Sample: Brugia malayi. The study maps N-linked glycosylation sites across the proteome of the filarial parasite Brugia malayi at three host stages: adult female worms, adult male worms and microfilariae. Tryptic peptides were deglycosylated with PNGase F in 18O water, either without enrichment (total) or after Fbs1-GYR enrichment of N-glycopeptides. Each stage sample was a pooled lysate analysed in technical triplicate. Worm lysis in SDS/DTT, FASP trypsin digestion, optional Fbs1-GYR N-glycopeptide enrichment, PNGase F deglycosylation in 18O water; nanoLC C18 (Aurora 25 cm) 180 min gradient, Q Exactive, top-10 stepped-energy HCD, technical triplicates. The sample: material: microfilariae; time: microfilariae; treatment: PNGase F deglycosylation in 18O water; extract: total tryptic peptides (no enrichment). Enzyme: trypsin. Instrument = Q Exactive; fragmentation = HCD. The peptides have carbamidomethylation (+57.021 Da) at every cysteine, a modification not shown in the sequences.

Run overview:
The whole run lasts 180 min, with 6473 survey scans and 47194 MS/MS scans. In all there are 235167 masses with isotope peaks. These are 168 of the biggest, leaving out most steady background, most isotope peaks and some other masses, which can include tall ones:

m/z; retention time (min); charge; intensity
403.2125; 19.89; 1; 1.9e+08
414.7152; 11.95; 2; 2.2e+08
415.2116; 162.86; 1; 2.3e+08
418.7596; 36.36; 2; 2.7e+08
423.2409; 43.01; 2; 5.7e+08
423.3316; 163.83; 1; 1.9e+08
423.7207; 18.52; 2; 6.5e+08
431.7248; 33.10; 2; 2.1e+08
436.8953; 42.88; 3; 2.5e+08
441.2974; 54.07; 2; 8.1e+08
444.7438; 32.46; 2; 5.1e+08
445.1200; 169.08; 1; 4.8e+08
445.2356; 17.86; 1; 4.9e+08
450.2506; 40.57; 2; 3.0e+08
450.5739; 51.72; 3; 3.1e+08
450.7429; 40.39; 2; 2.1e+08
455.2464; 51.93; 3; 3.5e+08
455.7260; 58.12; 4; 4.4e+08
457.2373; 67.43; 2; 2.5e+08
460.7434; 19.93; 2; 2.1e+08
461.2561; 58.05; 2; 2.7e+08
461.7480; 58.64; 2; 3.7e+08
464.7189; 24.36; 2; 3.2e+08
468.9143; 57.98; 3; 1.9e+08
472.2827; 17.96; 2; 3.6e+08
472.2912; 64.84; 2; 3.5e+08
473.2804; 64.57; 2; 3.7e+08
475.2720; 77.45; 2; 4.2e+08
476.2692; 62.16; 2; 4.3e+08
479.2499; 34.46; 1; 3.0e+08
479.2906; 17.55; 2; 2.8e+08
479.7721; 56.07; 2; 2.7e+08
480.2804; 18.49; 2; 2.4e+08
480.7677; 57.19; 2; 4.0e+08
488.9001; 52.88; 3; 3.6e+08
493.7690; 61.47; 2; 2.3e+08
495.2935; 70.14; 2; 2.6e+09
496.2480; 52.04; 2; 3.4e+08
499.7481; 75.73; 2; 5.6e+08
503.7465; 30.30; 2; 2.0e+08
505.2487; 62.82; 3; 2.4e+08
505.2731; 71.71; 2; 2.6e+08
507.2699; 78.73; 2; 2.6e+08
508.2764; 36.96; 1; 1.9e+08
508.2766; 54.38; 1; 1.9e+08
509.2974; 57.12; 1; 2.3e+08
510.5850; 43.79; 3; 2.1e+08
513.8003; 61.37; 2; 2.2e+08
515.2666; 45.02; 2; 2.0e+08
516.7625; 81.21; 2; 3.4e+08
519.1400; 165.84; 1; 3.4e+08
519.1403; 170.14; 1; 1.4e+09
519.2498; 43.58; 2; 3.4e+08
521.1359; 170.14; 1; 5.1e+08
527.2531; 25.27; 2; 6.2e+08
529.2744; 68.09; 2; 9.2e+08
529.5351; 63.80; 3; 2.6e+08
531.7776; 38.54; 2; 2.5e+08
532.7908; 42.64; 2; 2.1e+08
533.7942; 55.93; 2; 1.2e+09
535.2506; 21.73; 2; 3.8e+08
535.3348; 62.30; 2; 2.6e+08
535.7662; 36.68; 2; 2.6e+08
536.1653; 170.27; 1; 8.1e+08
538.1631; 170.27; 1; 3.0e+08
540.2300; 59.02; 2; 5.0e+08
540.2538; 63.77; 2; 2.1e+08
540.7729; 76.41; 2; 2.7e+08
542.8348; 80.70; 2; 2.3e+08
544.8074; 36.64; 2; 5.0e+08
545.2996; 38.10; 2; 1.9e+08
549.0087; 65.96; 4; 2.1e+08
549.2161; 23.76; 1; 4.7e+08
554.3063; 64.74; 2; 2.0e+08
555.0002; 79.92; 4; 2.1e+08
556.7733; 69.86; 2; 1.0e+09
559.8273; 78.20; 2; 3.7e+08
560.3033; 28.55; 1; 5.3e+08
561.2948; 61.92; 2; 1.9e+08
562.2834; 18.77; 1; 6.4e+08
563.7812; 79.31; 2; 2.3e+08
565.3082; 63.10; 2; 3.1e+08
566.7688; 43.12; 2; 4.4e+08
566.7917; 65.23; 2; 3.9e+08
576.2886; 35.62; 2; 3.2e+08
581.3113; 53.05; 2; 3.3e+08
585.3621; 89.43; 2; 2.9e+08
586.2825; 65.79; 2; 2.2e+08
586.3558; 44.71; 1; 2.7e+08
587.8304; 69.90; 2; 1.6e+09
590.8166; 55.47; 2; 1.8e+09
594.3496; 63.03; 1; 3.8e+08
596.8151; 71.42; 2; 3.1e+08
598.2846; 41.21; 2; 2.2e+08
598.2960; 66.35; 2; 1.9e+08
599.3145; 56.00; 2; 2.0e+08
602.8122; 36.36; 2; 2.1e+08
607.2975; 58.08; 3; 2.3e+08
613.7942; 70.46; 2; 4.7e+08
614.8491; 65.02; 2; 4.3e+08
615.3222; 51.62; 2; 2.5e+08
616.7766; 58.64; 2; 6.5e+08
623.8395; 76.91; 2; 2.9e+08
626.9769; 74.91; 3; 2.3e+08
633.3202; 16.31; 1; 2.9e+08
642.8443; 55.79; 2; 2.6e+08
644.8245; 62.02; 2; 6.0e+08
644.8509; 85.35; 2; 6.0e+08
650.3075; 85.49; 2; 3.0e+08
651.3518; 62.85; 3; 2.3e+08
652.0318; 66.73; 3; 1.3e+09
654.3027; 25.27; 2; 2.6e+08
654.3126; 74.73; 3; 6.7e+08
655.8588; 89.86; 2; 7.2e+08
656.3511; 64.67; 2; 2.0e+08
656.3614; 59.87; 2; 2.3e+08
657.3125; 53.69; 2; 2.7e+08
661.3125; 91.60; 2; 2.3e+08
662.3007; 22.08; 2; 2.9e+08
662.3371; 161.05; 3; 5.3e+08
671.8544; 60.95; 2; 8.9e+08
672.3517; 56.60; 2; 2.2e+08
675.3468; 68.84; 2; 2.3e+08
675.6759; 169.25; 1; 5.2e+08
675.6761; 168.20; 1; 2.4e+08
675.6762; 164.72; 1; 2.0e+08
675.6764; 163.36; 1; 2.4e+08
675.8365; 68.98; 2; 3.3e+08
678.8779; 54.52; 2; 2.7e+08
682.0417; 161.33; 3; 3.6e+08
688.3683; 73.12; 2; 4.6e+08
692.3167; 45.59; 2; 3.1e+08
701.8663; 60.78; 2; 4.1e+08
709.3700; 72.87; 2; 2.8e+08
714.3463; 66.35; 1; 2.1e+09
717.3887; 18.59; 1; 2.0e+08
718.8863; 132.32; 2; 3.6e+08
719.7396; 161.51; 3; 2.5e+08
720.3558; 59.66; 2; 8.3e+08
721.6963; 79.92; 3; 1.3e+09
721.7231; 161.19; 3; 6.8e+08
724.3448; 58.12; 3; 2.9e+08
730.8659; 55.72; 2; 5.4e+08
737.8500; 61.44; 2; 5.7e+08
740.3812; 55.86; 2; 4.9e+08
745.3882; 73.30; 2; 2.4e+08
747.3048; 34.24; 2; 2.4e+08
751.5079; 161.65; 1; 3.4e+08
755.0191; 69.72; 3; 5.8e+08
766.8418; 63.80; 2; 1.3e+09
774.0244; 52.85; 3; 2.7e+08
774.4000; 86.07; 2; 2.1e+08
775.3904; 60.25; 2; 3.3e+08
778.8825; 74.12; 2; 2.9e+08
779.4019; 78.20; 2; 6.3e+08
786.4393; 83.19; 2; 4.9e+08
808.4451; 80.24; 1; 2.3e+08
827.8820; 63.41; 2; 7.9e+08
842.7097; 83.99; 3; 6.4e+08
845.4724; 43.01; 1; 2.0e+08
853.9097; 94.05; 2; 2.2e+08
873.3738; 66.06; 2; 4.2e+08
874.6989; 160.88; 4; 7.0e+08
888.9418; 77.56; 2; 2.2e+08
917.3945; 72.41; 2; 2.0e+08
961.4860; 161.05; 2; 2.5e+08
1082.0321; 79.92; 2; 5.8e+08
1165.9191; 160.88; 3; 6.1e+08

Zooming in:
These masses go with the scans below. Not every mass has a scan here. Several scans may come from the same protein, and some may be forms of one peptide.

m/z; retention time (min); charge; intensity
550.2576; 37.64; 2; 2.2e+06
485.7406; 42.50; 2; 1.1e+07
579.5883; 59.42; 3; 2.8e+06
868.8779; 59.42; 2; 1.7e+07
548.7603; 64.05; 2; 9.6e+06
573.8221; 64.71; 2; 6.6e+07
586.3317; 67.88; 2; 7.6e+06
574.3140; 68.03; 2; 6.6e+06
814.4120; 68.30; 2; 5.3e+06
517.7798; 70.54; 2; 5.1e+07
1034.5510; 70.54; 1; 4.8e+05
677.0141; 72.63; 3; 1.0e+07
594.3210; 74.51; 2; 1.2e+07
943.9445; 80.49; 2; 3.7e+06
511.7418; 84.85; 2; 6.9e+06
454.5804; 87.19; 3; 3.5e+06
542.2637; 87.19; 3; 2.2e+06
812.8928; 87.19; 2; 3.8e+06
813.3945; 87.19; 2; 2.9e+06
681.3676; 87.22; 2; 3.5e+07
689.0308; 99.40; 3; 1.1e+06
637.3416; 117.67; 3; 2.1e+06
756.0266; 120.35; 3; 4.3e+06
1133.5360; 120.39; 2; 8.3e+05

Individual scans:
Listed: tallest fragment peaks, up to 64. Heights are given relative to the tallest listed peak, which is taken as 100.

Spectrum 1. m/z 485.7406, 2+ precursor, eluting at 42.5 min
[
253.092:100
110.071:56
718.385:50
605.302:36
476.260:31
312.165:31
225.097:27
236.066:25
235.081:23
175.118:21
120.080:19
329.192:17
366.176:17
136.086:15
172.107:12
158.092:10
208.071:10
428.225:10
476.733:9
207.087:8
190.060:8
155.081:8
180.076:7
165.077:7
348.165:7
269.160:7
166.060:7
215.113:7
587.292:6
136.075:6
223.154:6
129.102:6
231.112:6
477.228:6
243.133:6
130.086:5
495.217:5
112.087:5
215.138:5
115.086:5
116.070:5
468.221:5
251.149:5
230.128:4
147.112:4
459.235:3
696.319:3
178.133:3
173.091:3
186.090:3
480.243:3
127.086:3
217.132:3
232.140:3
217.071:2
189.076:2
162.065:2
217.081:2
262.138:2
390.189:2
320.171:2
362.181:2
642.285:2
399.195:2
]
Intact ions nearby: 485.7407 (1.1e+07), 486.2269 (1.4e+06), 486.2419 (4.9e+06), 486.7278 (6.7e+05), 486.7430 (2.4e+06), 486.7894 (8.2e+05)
Call: DHLEFPGR
Conf.: 99%
Source protein: Bm10339 (Bm10339, A0A0J9XX87)
Labelled peaks: 175.118 [y1], 232.140 [y2], 329.192 [y3], 476.260 [y4], 605.302 [y5], 718.385 [y6], 428.225 [y7²⁺], 253.092 [b2], 366.176 [b3], 495.217 [b4], 642.285 [b5], 158.092 [y1-NH3], 215.113 [y2-NH3], 312.165 [y3-NH3], 459.235 [y4-NH3], 587.292 [y5-H2O], 235.081 [b2-H2O], 348.165 [b3-H2O], 225.097 [a2], 476.733 [p-H2O²⁺], 477.228 [p-NH3²⁺], 127.086 [int(PG-CO)], 155.081 [int(PG)], 215.138 [int(LE-CO)], 223.154 [int(HL-CO)], 243.133 [int(LE)], 251.149 [int(HL)], 110.071 [Imm-H], 112.087 [Imm-R-NH3], 120.080 [Imm-F]

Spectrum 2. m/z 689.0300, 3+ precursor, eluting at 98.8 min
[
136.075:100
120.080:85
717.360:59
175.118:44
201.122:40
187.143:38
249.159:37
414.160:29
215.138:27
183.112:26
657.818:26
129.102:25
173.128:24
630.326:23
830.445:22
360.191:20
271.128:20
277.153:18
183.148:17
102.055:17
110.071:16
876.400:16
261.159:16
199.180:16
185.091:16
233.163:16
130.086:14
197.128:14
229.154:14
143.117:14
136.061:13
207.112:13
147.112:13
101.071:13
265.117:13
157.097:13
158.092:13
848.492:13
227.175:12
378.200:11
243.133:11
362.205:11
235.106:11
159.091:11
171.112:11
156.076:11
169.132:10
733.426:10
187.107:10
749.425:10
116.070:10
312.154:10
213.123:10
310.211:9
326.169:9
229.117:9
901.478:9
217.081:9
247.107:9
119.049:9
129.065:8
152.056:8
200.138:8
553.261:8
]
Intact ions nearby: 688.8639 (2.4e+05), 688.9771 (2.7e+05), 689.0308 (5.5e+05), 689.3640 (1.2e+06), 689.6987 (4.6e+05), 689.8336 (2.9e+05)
Call: LYTIFLPSNDALSNNQVR
Conf.: 99%
Source protein: Bm10339 (Bm10339, A0A0J9XX87)
Labelled peaks: 175.118 [y1], 630.326 [y5], 717.360 [y6], 830.445 [y7], 901.478 [y8], 657.818 [y12²⁺], 277.153 [b2], 378.200 [b3], 848.492 [b7], 158.092 [y1-NH3], 360.191 [b3-H2O], 733.426 [b6-H2O], 249.159 [a2], 157.097 [int(PS-CO)], 173.128 [int(LS-CO)], 183.112 [int(LS-H2O)], 185.091 [int(PS)], 187.143 [int(TI-CO)], 197.128 [int(TI-H2O)], 201.122 [int(LS)], 215.138 [int(TI)], 233.163 [int(IF-CO)], 247.107 [int(YT-H2O)], 261.159 [int(IF)], 265.117 [int(YT)], 362.205 [int(TIF)], 414.160 [int(PSND)], 101.071 [Imm-Q], 120.080 [Imm-F], 136.075 [Imm-Y]

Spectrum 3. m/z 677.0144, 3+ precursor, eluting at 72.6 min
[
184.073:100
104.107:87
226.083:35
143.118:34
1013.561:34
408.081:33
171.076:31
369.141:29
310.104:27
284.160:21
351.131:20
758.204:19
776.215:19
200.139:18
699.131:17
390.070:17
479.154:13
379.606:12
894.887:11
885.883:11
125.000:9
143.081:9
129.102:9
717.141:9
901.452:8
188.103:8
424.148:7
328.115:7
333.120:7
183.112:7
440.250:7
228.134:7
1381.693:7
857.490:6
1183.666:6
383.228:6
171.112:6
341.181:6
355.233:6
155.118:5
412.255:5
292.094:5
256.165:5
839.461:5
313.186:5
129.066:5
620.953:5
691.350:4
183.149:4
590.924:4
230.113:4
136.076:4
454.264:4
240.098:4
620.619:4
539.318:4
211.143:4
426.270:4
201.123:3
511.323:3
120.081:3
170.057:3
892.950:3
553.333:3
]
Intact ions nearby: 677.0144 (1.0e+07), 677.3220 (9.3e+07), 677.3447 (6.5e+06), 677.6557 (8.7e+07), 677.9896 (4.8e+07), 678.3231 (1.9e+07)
Call: NLEQTDLDDKPLLNCIK
Conf.: 60%
Not ruled out: none of these, 40%
Source protein: Bm10339 (Bm10339, A0A0J9XX87), if the peptide is right
Labelled peaks: 857.490 [y7], 901.452 [y15²⁺], 228.134 [b2], 129.102 [y1-H2O], 892.950 [y15-NH3²⁺], 200.139 [a2]

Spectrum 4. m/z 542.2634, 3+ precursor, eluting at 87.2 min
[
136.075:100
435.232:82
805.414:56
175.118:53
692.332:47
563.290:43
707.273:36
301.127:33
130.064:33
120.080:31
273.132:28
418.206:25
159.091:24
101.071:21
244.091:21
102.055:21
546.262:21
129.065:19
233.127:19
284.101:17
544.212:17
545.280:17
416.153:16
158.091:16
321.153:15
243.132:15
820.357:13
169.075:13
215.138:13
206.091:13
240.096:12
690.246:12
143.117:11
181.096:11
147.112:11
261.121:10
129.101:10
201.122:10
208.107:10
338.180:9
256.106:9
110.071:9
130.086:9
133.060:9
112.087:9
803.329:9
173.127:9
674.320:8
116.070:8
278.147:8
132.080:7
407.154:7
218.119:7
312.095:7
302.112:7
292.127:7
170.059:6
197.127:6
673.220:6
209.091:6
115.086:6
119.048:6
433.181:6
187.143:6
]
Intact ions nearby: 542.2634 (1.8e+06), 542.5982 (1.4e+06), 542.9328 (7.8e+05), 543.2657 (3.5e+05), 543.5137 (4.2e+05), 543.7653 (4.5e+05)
Call: NWDQYILEQPYR
Conf.: 99%
Source protein: Bm10339 (Bm10339, A0A0J9XX87)
Labelled peaks: 175.118 [y1], 338.180 [y2], 435.232 [y3], 218.119 [y3²⁺], 563.290 [y4], 692.332 [y5], 805.414 [y6], 301.127 [b2], 416.153 [b3], 544.212 [b4], 707.273 [b5], 820.357 [b6], 158.091 [y1-NH3], 321.153 [y2-NH3], 418.206 [y3-NH3], 545.280 [y4-H2O], 546.262 [y4-NH3], 674.320 [y5-H2O], 284.101 [b2-NH3], 690.246 [b5-NH3], 803.329 [b6-NH3], 273.132 [a2], 215.138 [int(LE-CO)], 233.127 [int(PY-CO)], 243.132 [int(LE)], 244.091 [int(DQ)], 261.121 [int(PY)], 292.127 [int(QY)], 302.112 [int(WD)], 407.154 [int(DQY)], 101.071 [Imm-Q], 102.055 [Imm-E], 112.087 [Imm-R-NH3], 136.075 [Imm-Y], 159.091 [Imm-W]

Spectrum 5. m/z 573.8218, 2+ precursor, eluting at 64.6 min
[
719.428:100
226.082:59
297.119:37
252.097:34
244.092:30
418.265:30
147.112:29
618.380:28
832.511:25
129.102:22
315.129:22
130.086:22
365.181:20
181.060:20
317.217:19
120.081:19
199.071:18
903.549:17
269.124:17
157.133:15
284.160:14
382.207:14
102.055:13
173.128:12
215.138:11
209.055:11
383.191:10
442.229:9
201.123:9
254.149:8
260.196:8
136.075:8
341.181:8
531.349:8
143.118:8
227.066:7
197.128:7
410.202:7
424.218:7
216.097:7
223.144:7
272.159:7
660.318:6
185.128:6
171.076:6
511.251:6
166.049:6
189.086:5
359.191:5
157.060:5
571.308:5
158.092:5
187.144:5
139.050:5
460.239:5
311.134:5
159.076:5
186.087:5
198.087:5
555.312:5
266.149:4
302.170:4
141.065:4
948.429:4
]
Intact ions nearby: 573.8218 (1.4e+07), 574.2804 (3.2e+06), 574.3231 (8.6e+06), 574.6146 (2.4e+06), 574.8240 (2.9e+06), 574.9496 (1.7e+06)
Call: ENAITSITGIK
Conf.: 99%
Source protein: Bm10339 (Bm10339, A0A0J9XX87)
Labelled peaks: 147.112 [y1], 260.196 [y2], 317.217 [y3], 418.265 [y4], 531.349 [y5], 618.380 [y6], 719.428 [y7], 832.511 [y8], 903.549 [y9], 244.092 [b2], 315.129 [b3], 129.102 [y1-H2O], 130.086 [y1-NH3], 226.082 [b2-H2O], 227.066 [b2-NH3], 297.119 [b3-H2O], 410.202 [b4-H2O], 511.251 [b5-H2O], 102.055 [a1], 216.097 [a2], 141.065 [int(TG-H2O)], 157.133 [int(AI-CO)], 158.092 [int(NA-CO)], 159.076 [int(TG)], 171.076 [int(TS-H2O)], 173.128 [int(SI-CO)], 185.128 [int(AI)], 186.087 [int(NA)], 187.144 [int(IT-CO)], 189.086 [int(TS)], 197.128 [int(IT-H2O)], 201.123 [int(SI)], 215.138 [int(IT)], 254.149 [int(ITG-H2O)], 272.159 [int(ITG)], 284.160 [int(ITS-H2O)], 302.170 [int(ITS)], 359.191 [int(SITG)]

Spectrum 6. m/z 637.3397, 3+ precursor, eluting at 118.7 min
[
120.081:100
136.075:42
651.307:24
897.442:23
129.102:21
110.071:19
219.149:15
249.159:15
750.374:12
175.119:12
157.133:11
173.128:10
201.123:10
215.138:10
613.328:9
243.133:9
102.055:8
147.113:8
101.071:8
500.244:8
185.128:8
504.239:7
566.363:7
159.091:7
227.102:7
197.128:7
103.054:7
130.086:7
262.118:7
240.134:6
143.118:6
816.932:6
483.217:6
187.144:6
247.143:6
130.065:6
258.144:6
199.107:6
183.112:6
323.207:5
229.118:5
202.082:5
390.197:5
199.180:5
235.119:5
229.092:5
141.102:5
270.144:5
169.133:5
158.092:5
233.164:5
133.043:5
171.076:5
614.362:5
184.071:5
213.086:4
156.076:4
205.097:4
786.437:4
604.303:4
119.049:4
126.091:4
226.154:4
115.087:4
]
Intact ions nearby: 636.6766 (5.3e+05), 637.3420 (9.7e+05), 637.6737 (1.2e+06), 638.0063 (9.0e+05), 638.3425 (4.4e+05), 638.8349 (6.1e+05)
Call: LASNNLISTVFVFNNEK
Conf.: 99%
Source protein: Bm10339 (Bm10339, A0A0J9XX87)
Labelled peaks: 147.113 [y1], 390.197 [y3], 504.239 [y4], 651.307 [y5], 750.374 [y6], 897.442 [y7], 185.128 [b2], 500.244 [b5], 613.328 [b6], 129.102 [y1-H2O], 130.086 [y1-NH3], 258.144 [y2-H2O], 483.217 [b5-NH3], 157.133 [a2], 102.055 [Imm-E], 120.081 [Imm-F]

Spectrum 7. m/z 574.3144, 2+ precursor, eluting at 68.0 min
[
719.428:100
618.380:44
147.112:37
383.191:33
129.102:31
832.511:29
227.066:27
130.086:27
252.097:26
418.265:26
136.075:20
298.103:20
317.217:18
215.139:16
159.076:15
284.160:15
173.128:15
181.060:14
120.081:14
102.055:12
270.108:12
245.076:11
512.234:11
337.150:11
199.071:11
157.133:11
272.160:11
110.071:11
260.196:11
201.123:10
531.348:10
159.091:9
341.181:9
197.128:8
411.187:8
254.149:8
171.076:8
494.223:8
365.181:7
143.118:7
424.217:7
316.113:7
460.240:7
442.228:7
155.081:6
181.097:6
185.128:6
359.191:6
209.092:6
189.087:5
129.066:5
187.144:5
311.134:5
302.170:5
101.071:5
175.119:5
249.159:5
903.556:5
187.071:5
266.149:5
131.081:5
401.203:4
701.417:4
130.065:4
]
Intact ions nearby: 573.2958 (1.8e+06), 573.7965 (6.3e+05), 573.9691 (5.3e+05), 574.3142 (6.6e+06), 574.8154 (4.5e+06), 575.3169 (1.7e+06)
Compared with scan 5, this peptide measures about 0.99 Da heavier. Recurring here: that scan's y2, y3, y4, y5, y6, y7, y8 and y9. Shifted by that mass: scan 5's b2 to 245.076, b3 to 316.113.
Call: EN(+0.98)AITSITGIK
Conf.: 98%
Source protein: Bm10339 (Bm10339, A0A0J9XX87)
Labelled peaks: 147.112 [y1], 260.196 [y2], 317.217 [y3], 418.265 [y4], 531.348 [y5], 618.380 [y6], 719.428 [y7], 832.511 [y8], 903.556 [y9], 245.076 [b2], 316.113 [b3], 129.102 [y1-H2O], 130.086 [y1-NH3], 701.417 [y7-H2O], 227.066 [b2-H2O], 298.103 [b3-H2O], 411.187 [b4-H2O], 512.234 [b5-H2O], 102.055 [a1], 131.081 [int(TG-CO)], 157.133 [int(AI-CO)], 159.076 [int(TG)], 171.076 [int(TS-H2O)], 173.128 [int(SI-CO)], 185.128 [int(AI)], 187.071 [int(N(+0.98)A)], 187.144 [int(IT-CO)], 189.087 [int(TS)], 197.128 [int(IT-H2O)], 201.123 [int(SI)], 215.139 [int(IT)], 254.149 [int(ITG-H2O)], 272.160 [int(ITG)], 284.160 [int(ITS-H2O)], 302.170 [int(ITS)], 359.191 [int(SITG)], 401.203 [int(N(+0.98)AIT)]

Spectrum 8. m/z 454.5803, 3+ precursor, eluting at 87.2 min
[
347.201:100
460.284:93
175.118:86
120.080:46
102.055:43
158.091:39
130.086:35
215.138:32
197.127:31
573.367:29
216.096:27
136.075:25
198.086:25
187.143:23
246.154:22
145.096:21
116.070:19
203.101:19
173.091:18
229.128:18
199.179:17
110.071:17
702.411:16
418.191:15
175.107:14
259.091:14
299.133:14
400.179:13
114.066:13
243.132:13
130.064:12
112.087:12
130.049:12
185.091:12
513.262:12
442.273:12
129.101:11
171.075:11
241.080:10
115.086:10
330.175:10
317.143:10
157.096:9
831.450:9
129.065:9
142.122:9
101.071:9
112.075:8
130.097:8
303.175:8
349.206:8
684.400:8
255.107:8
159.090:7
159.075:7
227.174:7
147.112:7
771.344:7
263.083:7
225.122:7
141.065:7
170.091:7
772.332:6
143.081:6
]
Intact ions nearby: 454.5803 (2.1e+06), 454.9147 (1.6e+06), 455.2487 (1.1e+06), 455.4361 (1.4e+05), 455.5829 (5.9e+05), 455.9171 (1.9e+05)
Call: TTNTLEELLTAR
Conf.: 99%
Source protein: Bm10339 (Bm10339, A0A0J9XX87)
Labelled peaks: 175.118 [y1], 246.154 [y2], 347.201 [y3], 460.284 [y4], 573.367 [y5], 702.411 [y6], 831.450 [y7], 203.101 [b2], 317.143 [b3], 418.191 [b4], 158.091 [y1-NH3], 229.128 [y2-NH3], 330.175 [y3-NH3], 442.273 [y4-H2O], 684.400 [y6-H2O], 185.091 [b2-H2O], 299.133 [b3-H2O], 400.179 [b4-H2O], 513.262 [b5-H2O], 771.344 [b7-H2O], 772.332 [b7-NH3], 175.107 [a2], 145.096 [int(TA-CO)], 173.091 [int(TA)], 187.143 [int(TL-CO)], 197.127 [int(TL-H2O)], 198.086 [int(TN-H2O)], 199.179 [int(LL-CO)], 215.138 [int(TL)], 216.096 [int(TN)], 225.122 [int(LE-H2O)], 227.174 [int(LL)], 241.080 [int(EE-H2O)], 243.132 [int(LE)], 259.091 [int(EE)], 102.055 [Imm-E], 112.087 [Imm-R-NH3]

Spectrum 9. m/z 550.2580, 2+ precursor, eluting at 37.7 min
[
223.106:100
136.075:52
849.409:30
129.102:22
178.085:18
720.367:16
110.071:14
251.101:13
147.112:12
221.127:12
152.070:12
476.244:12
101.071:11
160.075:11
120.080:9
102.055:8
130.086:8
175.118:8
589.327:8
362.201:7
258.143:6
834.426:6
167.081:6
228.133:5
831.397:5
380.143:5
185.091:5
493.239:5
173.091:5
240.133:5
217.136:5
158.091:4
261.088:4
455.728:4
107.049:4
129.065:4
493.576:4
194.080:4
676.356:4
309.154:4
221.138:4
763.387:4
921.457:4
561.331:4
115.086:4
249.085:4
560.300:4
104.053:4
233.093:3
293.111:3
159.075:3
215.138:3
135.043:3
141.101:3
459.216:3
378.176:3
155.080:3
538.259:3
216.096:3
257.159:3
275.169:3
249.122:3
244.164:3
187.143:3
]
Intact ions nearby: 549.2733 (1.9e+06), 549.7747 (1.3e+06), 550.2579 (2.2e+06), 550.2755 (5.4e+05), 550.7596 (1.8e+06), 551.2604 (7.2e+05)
Call: SYEMLNSQK
Conf.: 99%
Source protein: Bm10339 (Bm10339, A0A0J9XX87)
Labelled peaks: 147.112 [y1], 275.169 [y2], 362.201 [y3], 476.244 [y4], 589.327 [y5], 720.367 [y6], 849.409 [y7], 251.101 [b2], 380.143 [b3], 129.102 [y1-H2O], 130.086 [y1-NH3], 257.159 [y2-H2O], 258.143 [y2-NH3], 459.216 [y4-NH3], 831.397 [y7-H2O], 233.093 [b2-H2O], 223.106 [a2], 216.096 [int(SQ)], 228.133 [int(LN)], 261.088 [int(EM)], 293.111 [int(YE)], 101.071 [Imm-Q], 102.055 [Imm-E], 104.053 [Imm-M], 136.075 [Imm-Y]

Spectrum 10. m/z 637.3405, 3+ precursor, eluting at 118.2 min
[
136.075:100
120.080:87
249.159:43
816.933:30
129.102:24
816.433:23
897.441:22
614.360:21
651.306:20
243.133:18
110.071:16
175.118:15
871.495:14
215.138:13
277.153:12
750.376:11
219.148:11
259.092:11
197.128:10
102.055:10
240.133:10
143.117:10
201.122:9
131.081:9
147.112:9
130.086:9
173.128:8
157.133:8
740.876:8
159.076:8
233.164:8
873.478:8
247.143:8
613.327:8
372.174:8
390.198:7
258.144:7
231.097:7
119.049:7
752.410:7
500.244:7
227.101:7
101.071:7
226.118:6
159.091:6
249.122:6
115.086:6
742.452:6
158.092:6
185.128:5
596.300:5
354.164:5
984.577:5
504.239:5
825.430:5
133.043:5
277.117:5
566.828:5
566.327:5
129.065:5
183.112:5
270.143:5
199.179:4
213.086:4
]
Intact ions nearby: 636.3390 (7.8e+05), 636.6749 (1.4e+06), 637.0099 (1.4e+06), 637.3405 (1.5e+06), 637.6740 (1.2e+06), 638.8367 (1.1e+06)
Same precursor as scan 6. Shared peaks include that scan's b5, b6, y1, y3, y4, y5, y6 and y7.
Call: LASNNLISTVFVFNNEK
Conf.: 99%
Source protein: Bm10339 (Bm10339, A0A0J9XX87)
Labelled peaks: 147.112 [y1], 390.198 [y3], 504.239 [y4], 651.306 [y5], 750.376 [y6], 897.441 [y7], 185.128 [b2], 500.244 [b5], 613.327 [b6], 129.102 [y1-H2O], 130.086 [y1-NH3], 258.144 [y2-H2O], 596.300 [b6-NH3], 157.133 [a2], 102.055 [Imm-E], 120.080 [Imm-F]
Probably mixed in: YLEELEFIEKPQTLR, charge 3, m/z 636.67; its peaks: 175.118 [y1], 277.153 [b2], 614.360 [y5], 742.452 [y6], 871.495 [y7], 984.577 [y8]

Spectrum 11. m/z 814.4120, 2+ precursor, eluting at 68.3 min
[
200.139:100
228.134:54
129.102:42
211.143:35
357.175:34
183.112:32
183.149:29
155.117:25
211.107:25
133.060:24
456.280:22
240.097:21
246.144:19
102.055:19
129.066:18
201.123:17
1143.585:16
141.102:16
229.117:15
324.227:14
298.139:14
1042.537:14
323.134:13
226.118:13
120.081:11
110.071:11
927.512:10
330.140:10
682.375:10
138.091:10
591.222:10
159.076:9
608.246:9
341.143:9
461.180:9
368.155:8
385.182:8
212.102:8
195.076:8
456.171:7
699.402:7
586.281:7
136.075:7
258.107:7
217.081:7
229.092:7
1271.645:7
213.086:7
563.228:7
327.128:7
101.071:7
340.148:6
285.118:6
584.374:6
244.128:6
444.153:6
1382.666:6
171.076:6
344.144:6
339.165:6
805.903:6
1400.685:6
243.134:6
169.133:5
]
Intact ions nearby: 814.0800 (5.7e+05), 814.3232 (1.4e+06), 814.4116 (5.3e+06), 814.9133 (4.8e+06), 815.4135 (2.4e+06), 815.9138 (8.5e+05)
Call: NLEQTDLDDKPLLN
Conf.: 99%
Source protein: Bm10339 (Bm10339, A0A0J9XX87)
Labelled peaks: 133.060 [y1], 246.144 [y2], 456.280 [y4], 584.374 [y5], 699.402 [y6], 927.512 [y8], 1042.537 [y9], 1143.585 [y10], 1271.645 [y11], 1400.685 [y12], 228.134 [b2], 357.175 [b3], 586.281 [b5], 1382.666 [b12], 229.117 [y2-NH3], 682.375 [y6-NH3], 211.107 [b2-NH3], 339.165 [b3-H2O], 340.148 [b3-NH3], 200.139 [a2], 805.903 [p-NH3²⁺], 183.149 [int(PL-CO)], 211.143 [int(PL)], 217.081 [int(TD)], 240.097 [int(EQ-H2O)], 243.134 [int(LE)], 244.128 [int(DK)], 258.107 [int(EQ)], 324.227 [int(PLL)], 344.144 [int(DLD)], 101.071 [Imm-Q], 102.055 [Imm-E]

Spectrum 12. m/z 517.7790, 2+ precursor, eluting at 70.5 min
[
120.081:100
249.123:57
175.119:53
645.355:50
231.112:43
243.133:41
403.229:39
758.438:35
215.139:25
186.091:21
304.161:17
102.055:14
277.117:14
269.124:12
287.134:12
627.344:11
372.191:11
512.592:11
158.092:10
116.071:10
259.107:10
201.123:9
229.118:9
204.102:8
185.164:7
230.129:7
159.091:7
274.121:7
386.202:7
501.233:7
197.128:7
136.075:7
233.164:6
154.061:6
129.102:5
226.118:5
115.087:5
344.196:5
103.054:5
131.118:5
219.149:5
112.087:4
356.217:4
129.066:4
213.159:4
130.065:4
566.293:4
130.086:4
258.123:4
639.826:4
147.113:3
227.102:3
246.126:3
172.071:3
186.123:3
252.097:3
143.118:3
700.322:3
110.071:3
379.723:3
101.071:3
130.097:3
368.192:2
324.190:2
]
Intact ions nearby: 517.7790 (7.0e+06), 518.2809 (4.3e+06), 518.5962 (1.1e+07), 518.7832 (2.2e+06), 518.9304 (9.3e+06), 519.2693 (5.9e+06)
Call: EFLEIVER
Conf.: 99%
Source protein: Bm10339 (Bm10339, A0A0J9XX87)
Labelled peaks: 175.119 [y1], 304.161 [y2], 403.229 [y3], 645.355 [y5], 758.438 [y6], 379.723 [y6²⁺], 277.117 [b2], 158.092 [y1-NH3], 287.134 [y2-NH3], 386.202 [y3-NH3], 627.344 [y5-H2O], 259.107 [b2-H2O], 372.191 [b3-H2O], 501.233 [b4-H2O], 102.055 [a1], 249.123 [a2], 185.164 [int(IV-CO)], 201.123 [int(VE-CO)], 213.159 [int(IV)], 215.139 [int(LE-CO)], 229.118 [int(VE)], 243.133 [int(LE)], 356.217 [int(LEI)], 112.087 [Imm-R-NH3], 120.081 [Imm-F]

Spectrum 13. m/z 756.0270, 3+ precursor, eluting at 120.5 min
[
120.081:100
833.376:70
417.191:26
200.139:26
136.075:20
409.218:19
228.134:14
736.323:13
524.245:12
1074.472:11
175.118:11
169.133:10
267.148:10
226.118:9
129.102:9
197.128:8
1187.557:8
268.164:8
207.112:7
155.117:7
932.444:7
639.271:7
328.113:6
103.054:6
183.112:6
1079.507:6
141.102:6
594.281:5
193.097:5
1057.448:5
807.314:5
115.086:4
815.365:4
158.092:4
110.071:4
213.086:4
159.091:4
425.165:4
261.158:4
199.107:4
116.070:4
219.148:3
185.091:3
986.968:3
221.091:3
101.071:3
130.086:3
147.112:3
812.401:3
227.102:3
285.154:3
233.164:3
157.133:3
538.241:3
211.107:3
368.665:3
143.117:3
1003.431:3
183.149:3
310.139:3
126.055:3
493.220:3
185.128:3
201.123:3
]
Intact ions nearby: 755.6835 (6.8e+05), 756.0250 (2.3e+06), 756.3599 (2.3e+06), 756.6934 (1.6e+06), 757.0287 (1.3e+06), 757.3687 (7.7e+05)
Call: NIGYEDDPVAIFVPPDDSFR
Conf.: 99%
Source protein: Bm10339 (Bm10339, A0A0J9XX87)
Labelled peaks: 175.118 [y1], 409.218 [y3], 524.245 [y4], 639.271 [y5], 736.323 [y6], 368.665 [y6²⁺], 833.376 [y7], 417.191 [y7²⁺], 932.444 [y8], 1079.507 [y9], 228.134 [b2], 285.154 [b3], 807.314 [b7], 1003.431 [b9], 1074.472 [b10], 1187.557 [b11], 158.092 [y1-NH3], 815.365 [y7-H2O], 211.107 [b2-NH3], 1057.448 [b10-NH3], 200.139 [a2], 157.133 [int(AI-CO)], 169.133 [int(PV-CO)], 185.091 [int(DP-CO)], 185.128 [int(AI)], 193.097 [int(GY-CO)], 197.128 [int(PV)], 213.086 [int(DP)], 221.091 [int(GY)], 233.164 [int(IF-CO)], 261.158 [int(IF)], 268.164 [int(PVA)], 310.139 [int(PPD)], 328.113 [int(DDP)], 425.165 [int(PPDD)], 120.081 [Imm-F], 136.075 [Imm-Y]

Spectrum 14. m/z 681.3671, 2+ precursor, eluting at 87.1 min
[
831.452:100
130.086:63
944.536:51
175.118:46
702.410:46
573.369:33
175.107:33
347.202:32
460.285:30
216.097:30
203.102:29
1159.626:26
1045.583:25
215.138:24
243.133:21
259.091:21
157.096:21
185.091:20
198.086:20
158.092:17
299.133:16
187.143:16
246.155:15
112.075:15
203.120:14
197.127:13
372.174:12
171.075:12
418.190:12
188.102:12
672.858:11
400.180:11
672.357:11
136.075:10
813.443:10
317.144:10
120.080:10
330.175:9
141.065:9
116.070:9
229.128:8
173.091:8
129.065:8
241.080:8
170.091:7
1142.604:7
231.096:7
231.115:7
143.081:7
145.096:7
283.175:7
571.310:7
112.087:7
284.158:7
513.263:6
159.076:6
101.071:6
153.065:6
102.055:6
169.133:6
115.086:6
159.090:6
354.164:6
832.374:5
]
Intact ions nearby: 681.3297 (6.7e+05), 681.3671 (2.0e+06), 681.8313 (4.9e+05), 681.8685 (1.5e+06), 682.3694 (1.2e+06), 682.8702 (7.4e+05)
The same neutral mass as scan 8, at another charge and at about the same time. The peaks in common include scan 8's b4, y1, y2, y3, y4, y5, y6 and y7.
Call: TTNTLEELLTAR
Conf.: 99%
Source protein: Bm10339 (Bm10339, A0A0J9XX87)
Labelled peaks: 175.118 [y1], 246.155 [y2], 347.202 [y3], 460.285 [y4], 573.369 [y5], 702.410 [y6], 831.452 [y7], 944.536 [y8], 1045.583 [y9], 1159.626 [y10], 203.102 [b2], 317.144 [b3], 418.190 [b4], 158.092 [y1-NH3], 229.128 [y2-NH3], 330.175 [y3-NH3], 813.443 [y7-H2O], 1142.604 [y10-NH3], 571.310 [y10-H2O²⁺], 185.091 [b2-H2O], 299.133 [b3-H2O], 400.180 [b4-H2O], 513.263 [b5-H2O], 175.107 [a2], 672.357 [p-H2O²⁺], 145.096 [int(TA-CO)], 173.091 [int(TA)], 187.143 [int(TL-CO)], 188.102 [int(TN-CO)], 197.127 [int(TL-H2O)], 198.086 [int(TN-H2O)], 215.138 [int(TL)], 216.097 [int(TN)], 231.096 [int(EE-CO)], 241.080 [int(EE-H2O)], 243.133 [int(LE)], 259.091 [int(EE)], 354.164 [int(LEE-H2O)], 372.174 [int(LEE)], 102.055 [Imm-E], 112.087 [Imm-R-NH3], 672.858 [p-H2O²⁺ isotope]

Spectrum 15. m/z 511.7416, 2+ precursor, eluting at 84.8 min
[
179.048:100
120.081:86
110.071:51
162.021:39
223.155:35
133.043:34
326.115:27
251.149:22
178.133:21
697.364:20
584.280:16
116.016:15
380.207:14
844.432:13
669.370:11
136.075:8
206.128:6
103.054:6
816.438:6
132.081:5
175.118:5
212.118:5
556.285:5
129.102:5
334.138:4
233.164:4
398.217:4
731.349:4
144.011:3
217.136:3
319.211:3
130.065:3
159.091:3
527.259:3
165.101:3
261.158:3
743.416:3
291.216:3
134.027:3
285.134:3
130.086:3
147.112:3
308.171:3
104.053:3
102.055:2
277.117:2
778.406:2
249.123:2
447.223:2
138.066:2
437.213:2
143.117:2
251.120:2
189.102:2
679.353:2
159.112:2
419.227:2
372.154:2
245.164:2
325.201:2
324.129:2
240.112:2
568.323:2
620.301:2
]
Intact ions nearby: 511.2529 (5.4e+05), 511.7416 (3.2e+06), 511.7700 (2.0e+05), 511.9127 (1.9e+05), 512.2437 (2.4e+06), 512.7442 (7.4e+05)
Call: HIFEGLFC
Conf.: 99%
Source protein: Bm10339 (Bm10339, A0A0J9XX87)
Labelled peaks: 179.048 [y1], 326.115 [y2], 251.149 [b2], 398.217 [b3], 527.259 [b4], 584.280 [b5], 697.364 [b6], 844.432 [b7], 380.207 [b3-H2O], 679.353 [b6-H2O], 223.155 [a2], 556.285 [a5], 669.370 [a6], 816.438 [a7], 233.164 [int(IF-CO)], 249.123 [int(FE-CO)], 261.158 [int(IF)], 277.117 [int(FE)], 334.138 [int(FEG)], 447.223 [int(IFEG)], 102.055 [Imm-E], 110.071 [Imm-H], 120.081 [Imm-F], 133.043 [Imm-C(cam)]

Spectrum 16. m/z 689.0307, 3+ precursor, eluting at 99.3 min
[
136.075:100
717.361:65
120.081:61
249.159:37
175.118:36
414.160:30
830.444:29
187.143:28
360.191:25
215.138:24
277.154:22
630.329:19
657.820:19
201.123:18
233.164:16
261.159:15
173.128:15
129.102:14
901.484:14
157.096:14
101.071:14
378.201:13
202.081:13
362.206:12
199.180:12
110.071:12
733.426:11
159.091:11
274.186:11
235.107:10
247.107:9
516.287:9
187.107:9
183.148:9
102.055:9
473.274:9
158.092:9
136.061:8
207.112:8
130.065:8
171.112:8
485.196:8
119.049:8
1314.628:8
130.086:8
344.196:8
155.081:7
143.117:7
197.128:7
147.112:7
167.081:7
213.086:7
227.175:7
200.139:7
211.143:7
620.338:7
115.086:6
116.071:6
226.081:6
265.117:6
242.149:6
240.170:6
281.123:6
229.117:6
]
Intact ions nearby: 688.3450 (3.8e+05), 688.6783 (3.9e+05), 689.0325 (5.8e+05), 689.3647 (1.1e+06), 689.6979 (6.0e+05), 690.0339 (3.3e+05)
Same precursor as scan 2. The peaks in common include scan 2's b2, b3, y1, y5, y6, y7, y8 and y12²⁺.
Call: LYTIFLPSNDALSNNQVR
Conf.: 99%
Source protein: Bm10339 (Bm10339, A0A0J9XX87)
Labelled peaks: 175.118 [y1], 274.186 [y2], 516.287 [y4], 630.329 [y5], 717.361 [y6], 830.444 [y7], 901.484 [y8], 1314.628 [y12], 657.820 [y12²⁺], 277.154 [b2], 378.201 [b3], 158.092 [y1-NH3], 360.191 [b3-H2O], 473.274 [b4-H2O], 620.338 [b5-H2O], 733.426 [b6-H2O], 249.159 [a2], 173.128 [int(LS-CO)], 183.148 [int(LP-CO)], 187.143 [int(TI-CO)], 197.128 [int(TI-H2O)], 201.123 [int(LS)], 202.081 [int(SN)], 211.143 [int(LP)], 215.138 [int(TI)], 233.164 [int(IF-CO)], 247.107 [int(YT-H2O)], 261.159 [int(IF)], 265.117 [int(YT)], 344.196 [int(TIF-H2O)], 362.206 [int(TIF)], 414.160 [int(PSND)], 485.196 [int(PSNDA)], 101.071 [Imm-Q], 120.081 [Imm-F], 136.075 [Imm-Y]

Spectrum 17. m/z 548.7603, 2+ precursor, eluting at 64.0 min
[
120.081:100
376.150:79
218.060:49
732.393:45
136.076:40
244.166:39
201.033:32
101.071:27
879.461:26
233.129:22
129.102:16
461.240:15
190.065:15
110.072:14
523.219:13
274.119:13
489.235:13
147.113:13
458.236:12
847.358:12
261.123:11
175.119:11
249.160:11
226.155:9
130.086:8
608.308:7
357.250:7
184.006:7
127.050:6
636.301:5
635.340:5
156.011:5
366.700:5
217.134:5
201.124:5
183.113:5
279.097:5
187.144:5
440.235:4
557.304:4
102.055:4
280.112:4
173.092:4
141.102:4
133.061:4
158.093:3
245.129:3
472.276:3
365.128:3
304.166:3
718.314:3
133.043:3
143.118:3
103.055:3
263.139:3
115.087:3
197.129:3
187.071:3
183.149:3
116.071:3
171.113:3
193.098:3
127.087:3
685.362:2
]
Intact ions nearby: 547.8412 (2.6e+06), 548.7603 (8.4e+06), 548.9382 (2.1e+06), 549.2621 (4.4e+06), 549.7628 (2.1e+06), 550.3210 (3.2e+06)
Call: GCFPYDIPK
Conf.: 99%
Source protein: Bm10339 (Bm10339, A0A0J9XX87)
Labelled peaks: 147.113 [y1], 244.166 [y2], 357.250 [y3], 472.276 [y4], 635.340 [y5], 732.393 [y6], 366.700 [y6²⁺], 879.461 [y7], 440.235 [y7²⁺], 218.060 [b2], 365.128 [b3], 129.102 [y1-H2O], 130.086 [y1-NH3], 226.155 [y2-H2O], 190.065 [a2], 217.134 [int(FP-CO)], 233.129 [int(PY-CO)], 245.129 [int(FP)], 261.123 [int(PY)], 279.097 [int(YD)], 376.150 [int(PYD)], 489.235 [int(PYDI)], 523.219 [int(FPYD)], 120.081 [Imm-F], 133.043 [Imm-C(cam)], 136.076 [Imm-Y]

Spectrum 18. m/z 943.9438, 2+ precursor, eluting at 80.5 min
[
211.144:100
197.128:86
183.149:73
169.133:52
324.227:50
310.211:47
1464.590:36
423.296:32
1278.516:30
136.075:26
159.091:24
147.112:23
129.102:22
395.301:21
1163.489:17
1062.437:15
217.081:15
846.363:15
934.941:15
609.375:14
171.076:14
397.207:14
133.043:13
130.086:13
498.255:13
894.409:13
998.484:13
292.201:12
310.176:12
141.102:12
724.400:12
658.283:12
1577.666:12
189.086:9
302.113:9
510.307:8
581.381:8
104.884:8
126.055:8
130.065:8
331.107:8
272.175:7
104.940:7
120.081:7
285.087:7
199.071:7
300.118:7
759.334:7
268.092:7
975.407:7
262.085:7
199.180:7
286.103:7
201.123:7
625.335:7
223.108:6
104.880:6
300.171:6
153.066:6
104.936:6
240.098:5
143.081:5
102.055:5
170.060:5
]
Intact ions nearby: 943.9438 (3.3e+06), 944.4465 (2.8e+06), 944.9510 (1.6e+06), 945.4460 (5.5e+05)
Call: VPLLWDTSESTCTSYK
Conf.: 99%
Source protein: Bm10339 (Bm10339, A0A0J9XX87)
Labelled peaks: 147.112 [y1], 310.176 [y2], 397.207 [y3], 498.255 [y4], 658.283 [y5], 759.334 [y6], 846.363 [y7], 975.407 [y8], 1062.437 [y9], 1163.489 [y10], 1278.516 [y11], 1464.590 [y12], 1577.666 [y13], 894.409 [y15²⁺], 197.128 [b2], 310.211 [b3], 423.296 [b4], 609.375 [b5], 724.400 [b6], 129.102 [y1-H2O], 130.086 [y1-NH3], 292.201 [b3-H2O], 169.133 [a2], 395.301 [a4], 581.381 [a5], 934.941 [p-H2O²⁺], 171.076 [int(TS-H2O)], 183.149 [int(PL-CO)], 189.086 [int(TS)], 199.071 [int(DT-H2O)], 211.144 [int(PL)], 217.081 [int(DT)], 262.085 [int(TC)], 272.175 [int(LW-CO)], 300.171 [int(LW)], 302.113 [int(WD)], 324.227 [int(PLL)], 510.307 [int(PLLW)], 625.335 [int(PLLWD)], 102.055 [Imm-E], 133.043 [Imm-C(cam)], 136.075 [Imm-Y], 159.091 [Imm-W]

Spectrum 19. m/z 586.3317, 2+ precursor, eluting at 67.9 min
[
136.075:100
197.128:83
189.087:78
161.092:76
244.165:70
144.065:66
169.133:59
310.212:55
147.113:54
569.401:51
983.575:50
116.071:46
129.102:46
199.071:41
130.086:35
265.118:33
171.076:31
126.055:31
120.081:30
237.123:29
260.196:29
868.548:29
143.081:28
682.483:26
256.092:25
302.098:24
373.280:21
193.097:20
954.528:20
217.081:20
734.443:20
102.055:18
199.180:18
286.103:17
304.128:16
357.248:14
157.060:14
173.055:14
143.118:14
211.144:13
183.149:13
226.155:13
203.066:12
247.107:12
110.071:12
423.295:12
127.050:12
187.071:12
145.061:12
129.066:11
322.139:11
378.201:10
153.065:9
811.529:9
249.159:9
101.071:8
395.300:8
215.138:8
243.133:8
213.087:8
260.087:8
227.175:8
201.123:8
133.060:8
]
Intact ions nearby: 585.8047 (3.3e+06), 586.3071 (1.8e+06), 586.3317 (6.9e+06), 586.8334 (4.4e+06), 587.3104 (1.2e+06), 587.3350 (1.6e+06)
Call: TSN(+0.98)GELPVILK
Conf.: 99%
Source protein: Bm10339 (Bm10339, A0A0J9XX87)
Labelled peaks: 147.113 [y1], 260.196 [y2], 373.280 [y3], 569.401 [y5], 682.483 [y6], 811.529 [y7], 868.548 [y8], 983.575 [y9], 189.087 [b2], 129.102 [y1-H2O], 130.086 [y1-NH3], 171.076 [b2-H2O], 286.103 [b3-H2O], 161.092 [a2], 260.087 [int(SN(+0.98)G)], 302.098 [int(N(+0.98)GE)], 310.212 [int(LPV)], 423.295 [int(LPVI)], 102.055 [Imm-E]

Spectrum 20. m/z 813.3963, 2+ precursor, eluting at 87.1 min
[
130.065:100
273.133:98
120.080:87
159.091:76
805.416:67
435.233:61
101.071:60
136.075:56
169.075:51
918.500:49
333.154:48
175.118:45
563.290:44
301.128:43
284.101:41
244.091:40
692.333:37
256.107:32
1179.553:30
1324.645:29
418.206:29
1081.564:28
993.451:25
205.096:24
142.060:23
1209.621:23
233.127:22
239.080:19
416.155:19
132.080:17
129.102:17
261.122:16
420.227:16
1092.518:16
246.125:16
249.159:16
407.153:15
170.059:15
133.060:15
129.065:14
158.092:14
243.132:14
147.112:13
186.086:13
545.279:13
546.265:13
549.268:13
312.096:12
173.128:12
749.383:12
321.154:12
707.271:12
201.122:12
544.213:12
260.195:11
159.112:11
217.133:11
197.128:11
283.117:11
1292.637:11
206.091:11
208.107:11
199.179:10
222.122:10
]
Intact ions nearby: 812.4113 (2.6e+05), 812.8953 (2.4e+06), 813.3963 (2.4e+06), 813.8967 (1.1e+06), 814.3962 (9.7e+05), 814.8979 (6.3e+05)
Call: NWDQYILEQPYR at M+1
Conf.: 99%
Source protein: Bm10339 (Bm10339, A0A0J9XX87)
Labelled peaks: 175.118 [y1], 435.233 [y3], 563.290 [y4], 692.333 [y5], 805.416 [y6], 918.500 [y7], 1081.564 [y8], 1209.621 [y9], 1324.645 [y10], 301.128 [b2], 416.155 [b3], 544.213 [b4], 707.271 [b5], 158.092 [y1-NH3], 321.154 [y2-NH3], 418.206 [y3-NH3], 545.279 [y4-H2O], 546.265 [y4-NH3], 283.117 [b2-H2O], 284.101 [b2-NH3], 273.133 [a2], 233.127 [int(PY-CO)], 243.132 [int(LE)], 244.091 [int(DQ)], 261.122 [int(PY)], 407.153 [int(DQY)], 101.071 [Imm-Q], 136.075 [Imm-Y], 159.091 [Imm-W]

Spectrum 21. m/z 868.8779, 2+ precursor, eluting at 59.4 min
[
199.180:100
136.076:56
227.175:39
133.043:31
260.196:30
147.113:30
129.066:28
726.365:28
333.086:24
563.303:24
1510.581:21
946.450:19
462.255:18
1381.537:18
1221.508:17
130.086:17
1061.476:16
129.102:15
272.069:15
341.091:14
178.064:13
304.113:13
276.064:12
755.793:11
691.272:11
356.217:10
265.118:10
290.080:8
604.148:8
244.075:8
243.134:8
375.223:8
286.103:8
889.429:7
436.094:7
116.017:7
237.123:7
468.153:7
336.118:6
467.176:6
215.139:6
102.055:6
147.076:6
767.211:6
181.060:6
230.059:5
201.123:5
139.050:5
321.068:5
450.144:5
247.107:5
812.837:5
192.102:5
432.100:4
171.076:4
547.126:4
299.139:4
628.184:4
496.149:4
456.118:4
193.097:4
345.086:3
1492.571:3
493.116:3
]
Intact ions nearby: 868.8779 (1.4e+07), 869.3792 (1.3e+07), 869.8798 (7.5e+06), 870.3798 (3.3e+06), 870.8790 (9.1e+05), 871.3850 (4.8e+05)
Call: IIECCDGYYTSDIK
Conf.: 99%
Source protein: Bm10339 (Bm10339, A0A0J9XX87)
Labelled peaks: 147.113 [y1], 260.196 [y2], 375.223 [y3], 462.255 [y4], 563.303 [y5], 726.365 [y6], 889.429 [y7], 946.450 [y8], 1061.476 [y9], 1221.508 [y10], 1381.537 [y11], 691.272 [y11²⁺], 1510.581 [y12], 755.793 [y12²⁺], 227.175 [b2], 356.217 [b3], 129.102 [y1-H2O], 130.086 [y1-NH3], 1492.571 [y12-H2O], 199.180 [a2], 215.139 [int(IE-CO)], 237.123 [int(YT-CO)], 243.134 [int(IE)], 247.107 [int(YT-H2O)], 265.118 [int(YT)], 272.069 [int(EC-H2O)], 276.064 [int(CD)], 286.103 [int(TSD-H2O)], 290.080 [int(EC)], 304.113 [int(TSD)], 321.068 [int(CC)], 333.086 [int(CDG)], 336.118 [int(DGY)], 436.094 [int(CCD)], 467.176 [int(YTSD)], 493.116 [int(CCDG)], 496.149 [int(CDGY)], 102.055 [Imm-E], 133.043 [Imm-C(cam)], 136.076 [Imm-Y]

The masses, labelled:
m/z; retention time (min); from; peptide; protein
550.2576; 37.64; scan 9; SYEMLNSQK; Bm10339 (A0A0J9XX87)
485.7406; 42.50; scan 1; DHLEFPGR; Bm10339 (A0A0J9XX87)
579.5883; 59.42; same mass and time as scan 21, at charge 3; IIECCDGYYTSDIK; Bm10339 (A0A0J9XX87)
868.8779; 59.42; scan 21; IIECCDGYYTSDIK; Bm10339 (A0A0J9XX87)
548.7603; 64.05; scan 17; GCFPYDIPK; Bm10339 (A0A0J9XX87)
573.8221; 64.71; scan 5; ENAITSITGIK; Bm10339 (A0A0J9XX87)
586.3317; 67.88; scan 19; TSN(+0.98)GELPVILK; Bm10339 (A0A0J9XX87)
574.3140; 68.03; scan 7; EN(+0.98)AITSITGIK; Bm10339 (A0A0J9XX87)
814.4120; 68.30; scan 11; NLEQTDLDDKPLLN; Bm10339 (A0A0J9XX87)
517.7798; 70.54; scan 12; EFLEIVER; Bm10339 (A0A0J9XX87)
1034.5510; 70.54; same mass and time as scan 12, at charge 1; EFLEIVER; Bm10339 (A0A0J9XX87)
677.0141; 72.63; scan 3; NLEQTDLDDKPLLNCIK (uncertain); Bm10339 (A0A0J9XX87), if the peptide is right
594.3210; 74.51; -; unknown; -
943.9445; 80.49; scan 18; VPLLWDTSESTCTSYK; Bm10339 (A0A0J9XX87)
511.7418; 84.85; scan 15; HIFEGLFC; Bm10339 (A0A0J9XX87)
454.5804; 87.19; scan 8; TTNTLEELLTAR; Bm10339 (A0A0J9XX87)
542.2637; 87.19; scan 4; NWDQYILEQPYR; Bm10339 (A0A0J9XX87)
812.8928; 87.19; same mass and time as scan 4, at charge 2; NWDQYILEQPYR; Bm10339 (A0A0J9XX87)
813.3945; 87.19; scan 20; NWDQYILEQPYR at M+1; Bm10339 (A0A0J9XX87)
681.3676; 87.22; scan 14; TTNTLEELLTAR; Bm10339 (A0A0J9XX87)
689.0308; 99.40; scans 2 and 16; LYTIFLPSNDALSNNQVR; Bm10339 (A0A0J9XX87)
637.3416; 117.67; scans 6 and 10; LASNNLISTVFVFNNEK; Bm10339 (A0A0J9XX87)
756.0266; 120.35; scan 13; NIGYEDDPVAIFVPPDDSFR; Bm10339 (A0A0J9XX87)
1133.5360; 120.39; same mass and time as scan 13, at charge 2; NIGYEDDPVAIFVPPDDSFR; Bm10339 (A0A0J9XX87)

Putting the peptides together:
- Scans 1, 2, 4, 5, 6, 7, 8, 9, 10, 11, 12, 13, 14, 15, 16, 17, 18, 19, 20 and 21: 15 peptides of Bm10339 (Bm10339, A0A0J9XX87). These scans cover residues 109-124, 141-154, 156-164, 207-227, 242-255, 311-327, 355-365, 417-452, 523-534, 556-573, 589-596 and 604-614 of its 1043 residues. Scan 3 may belong here too.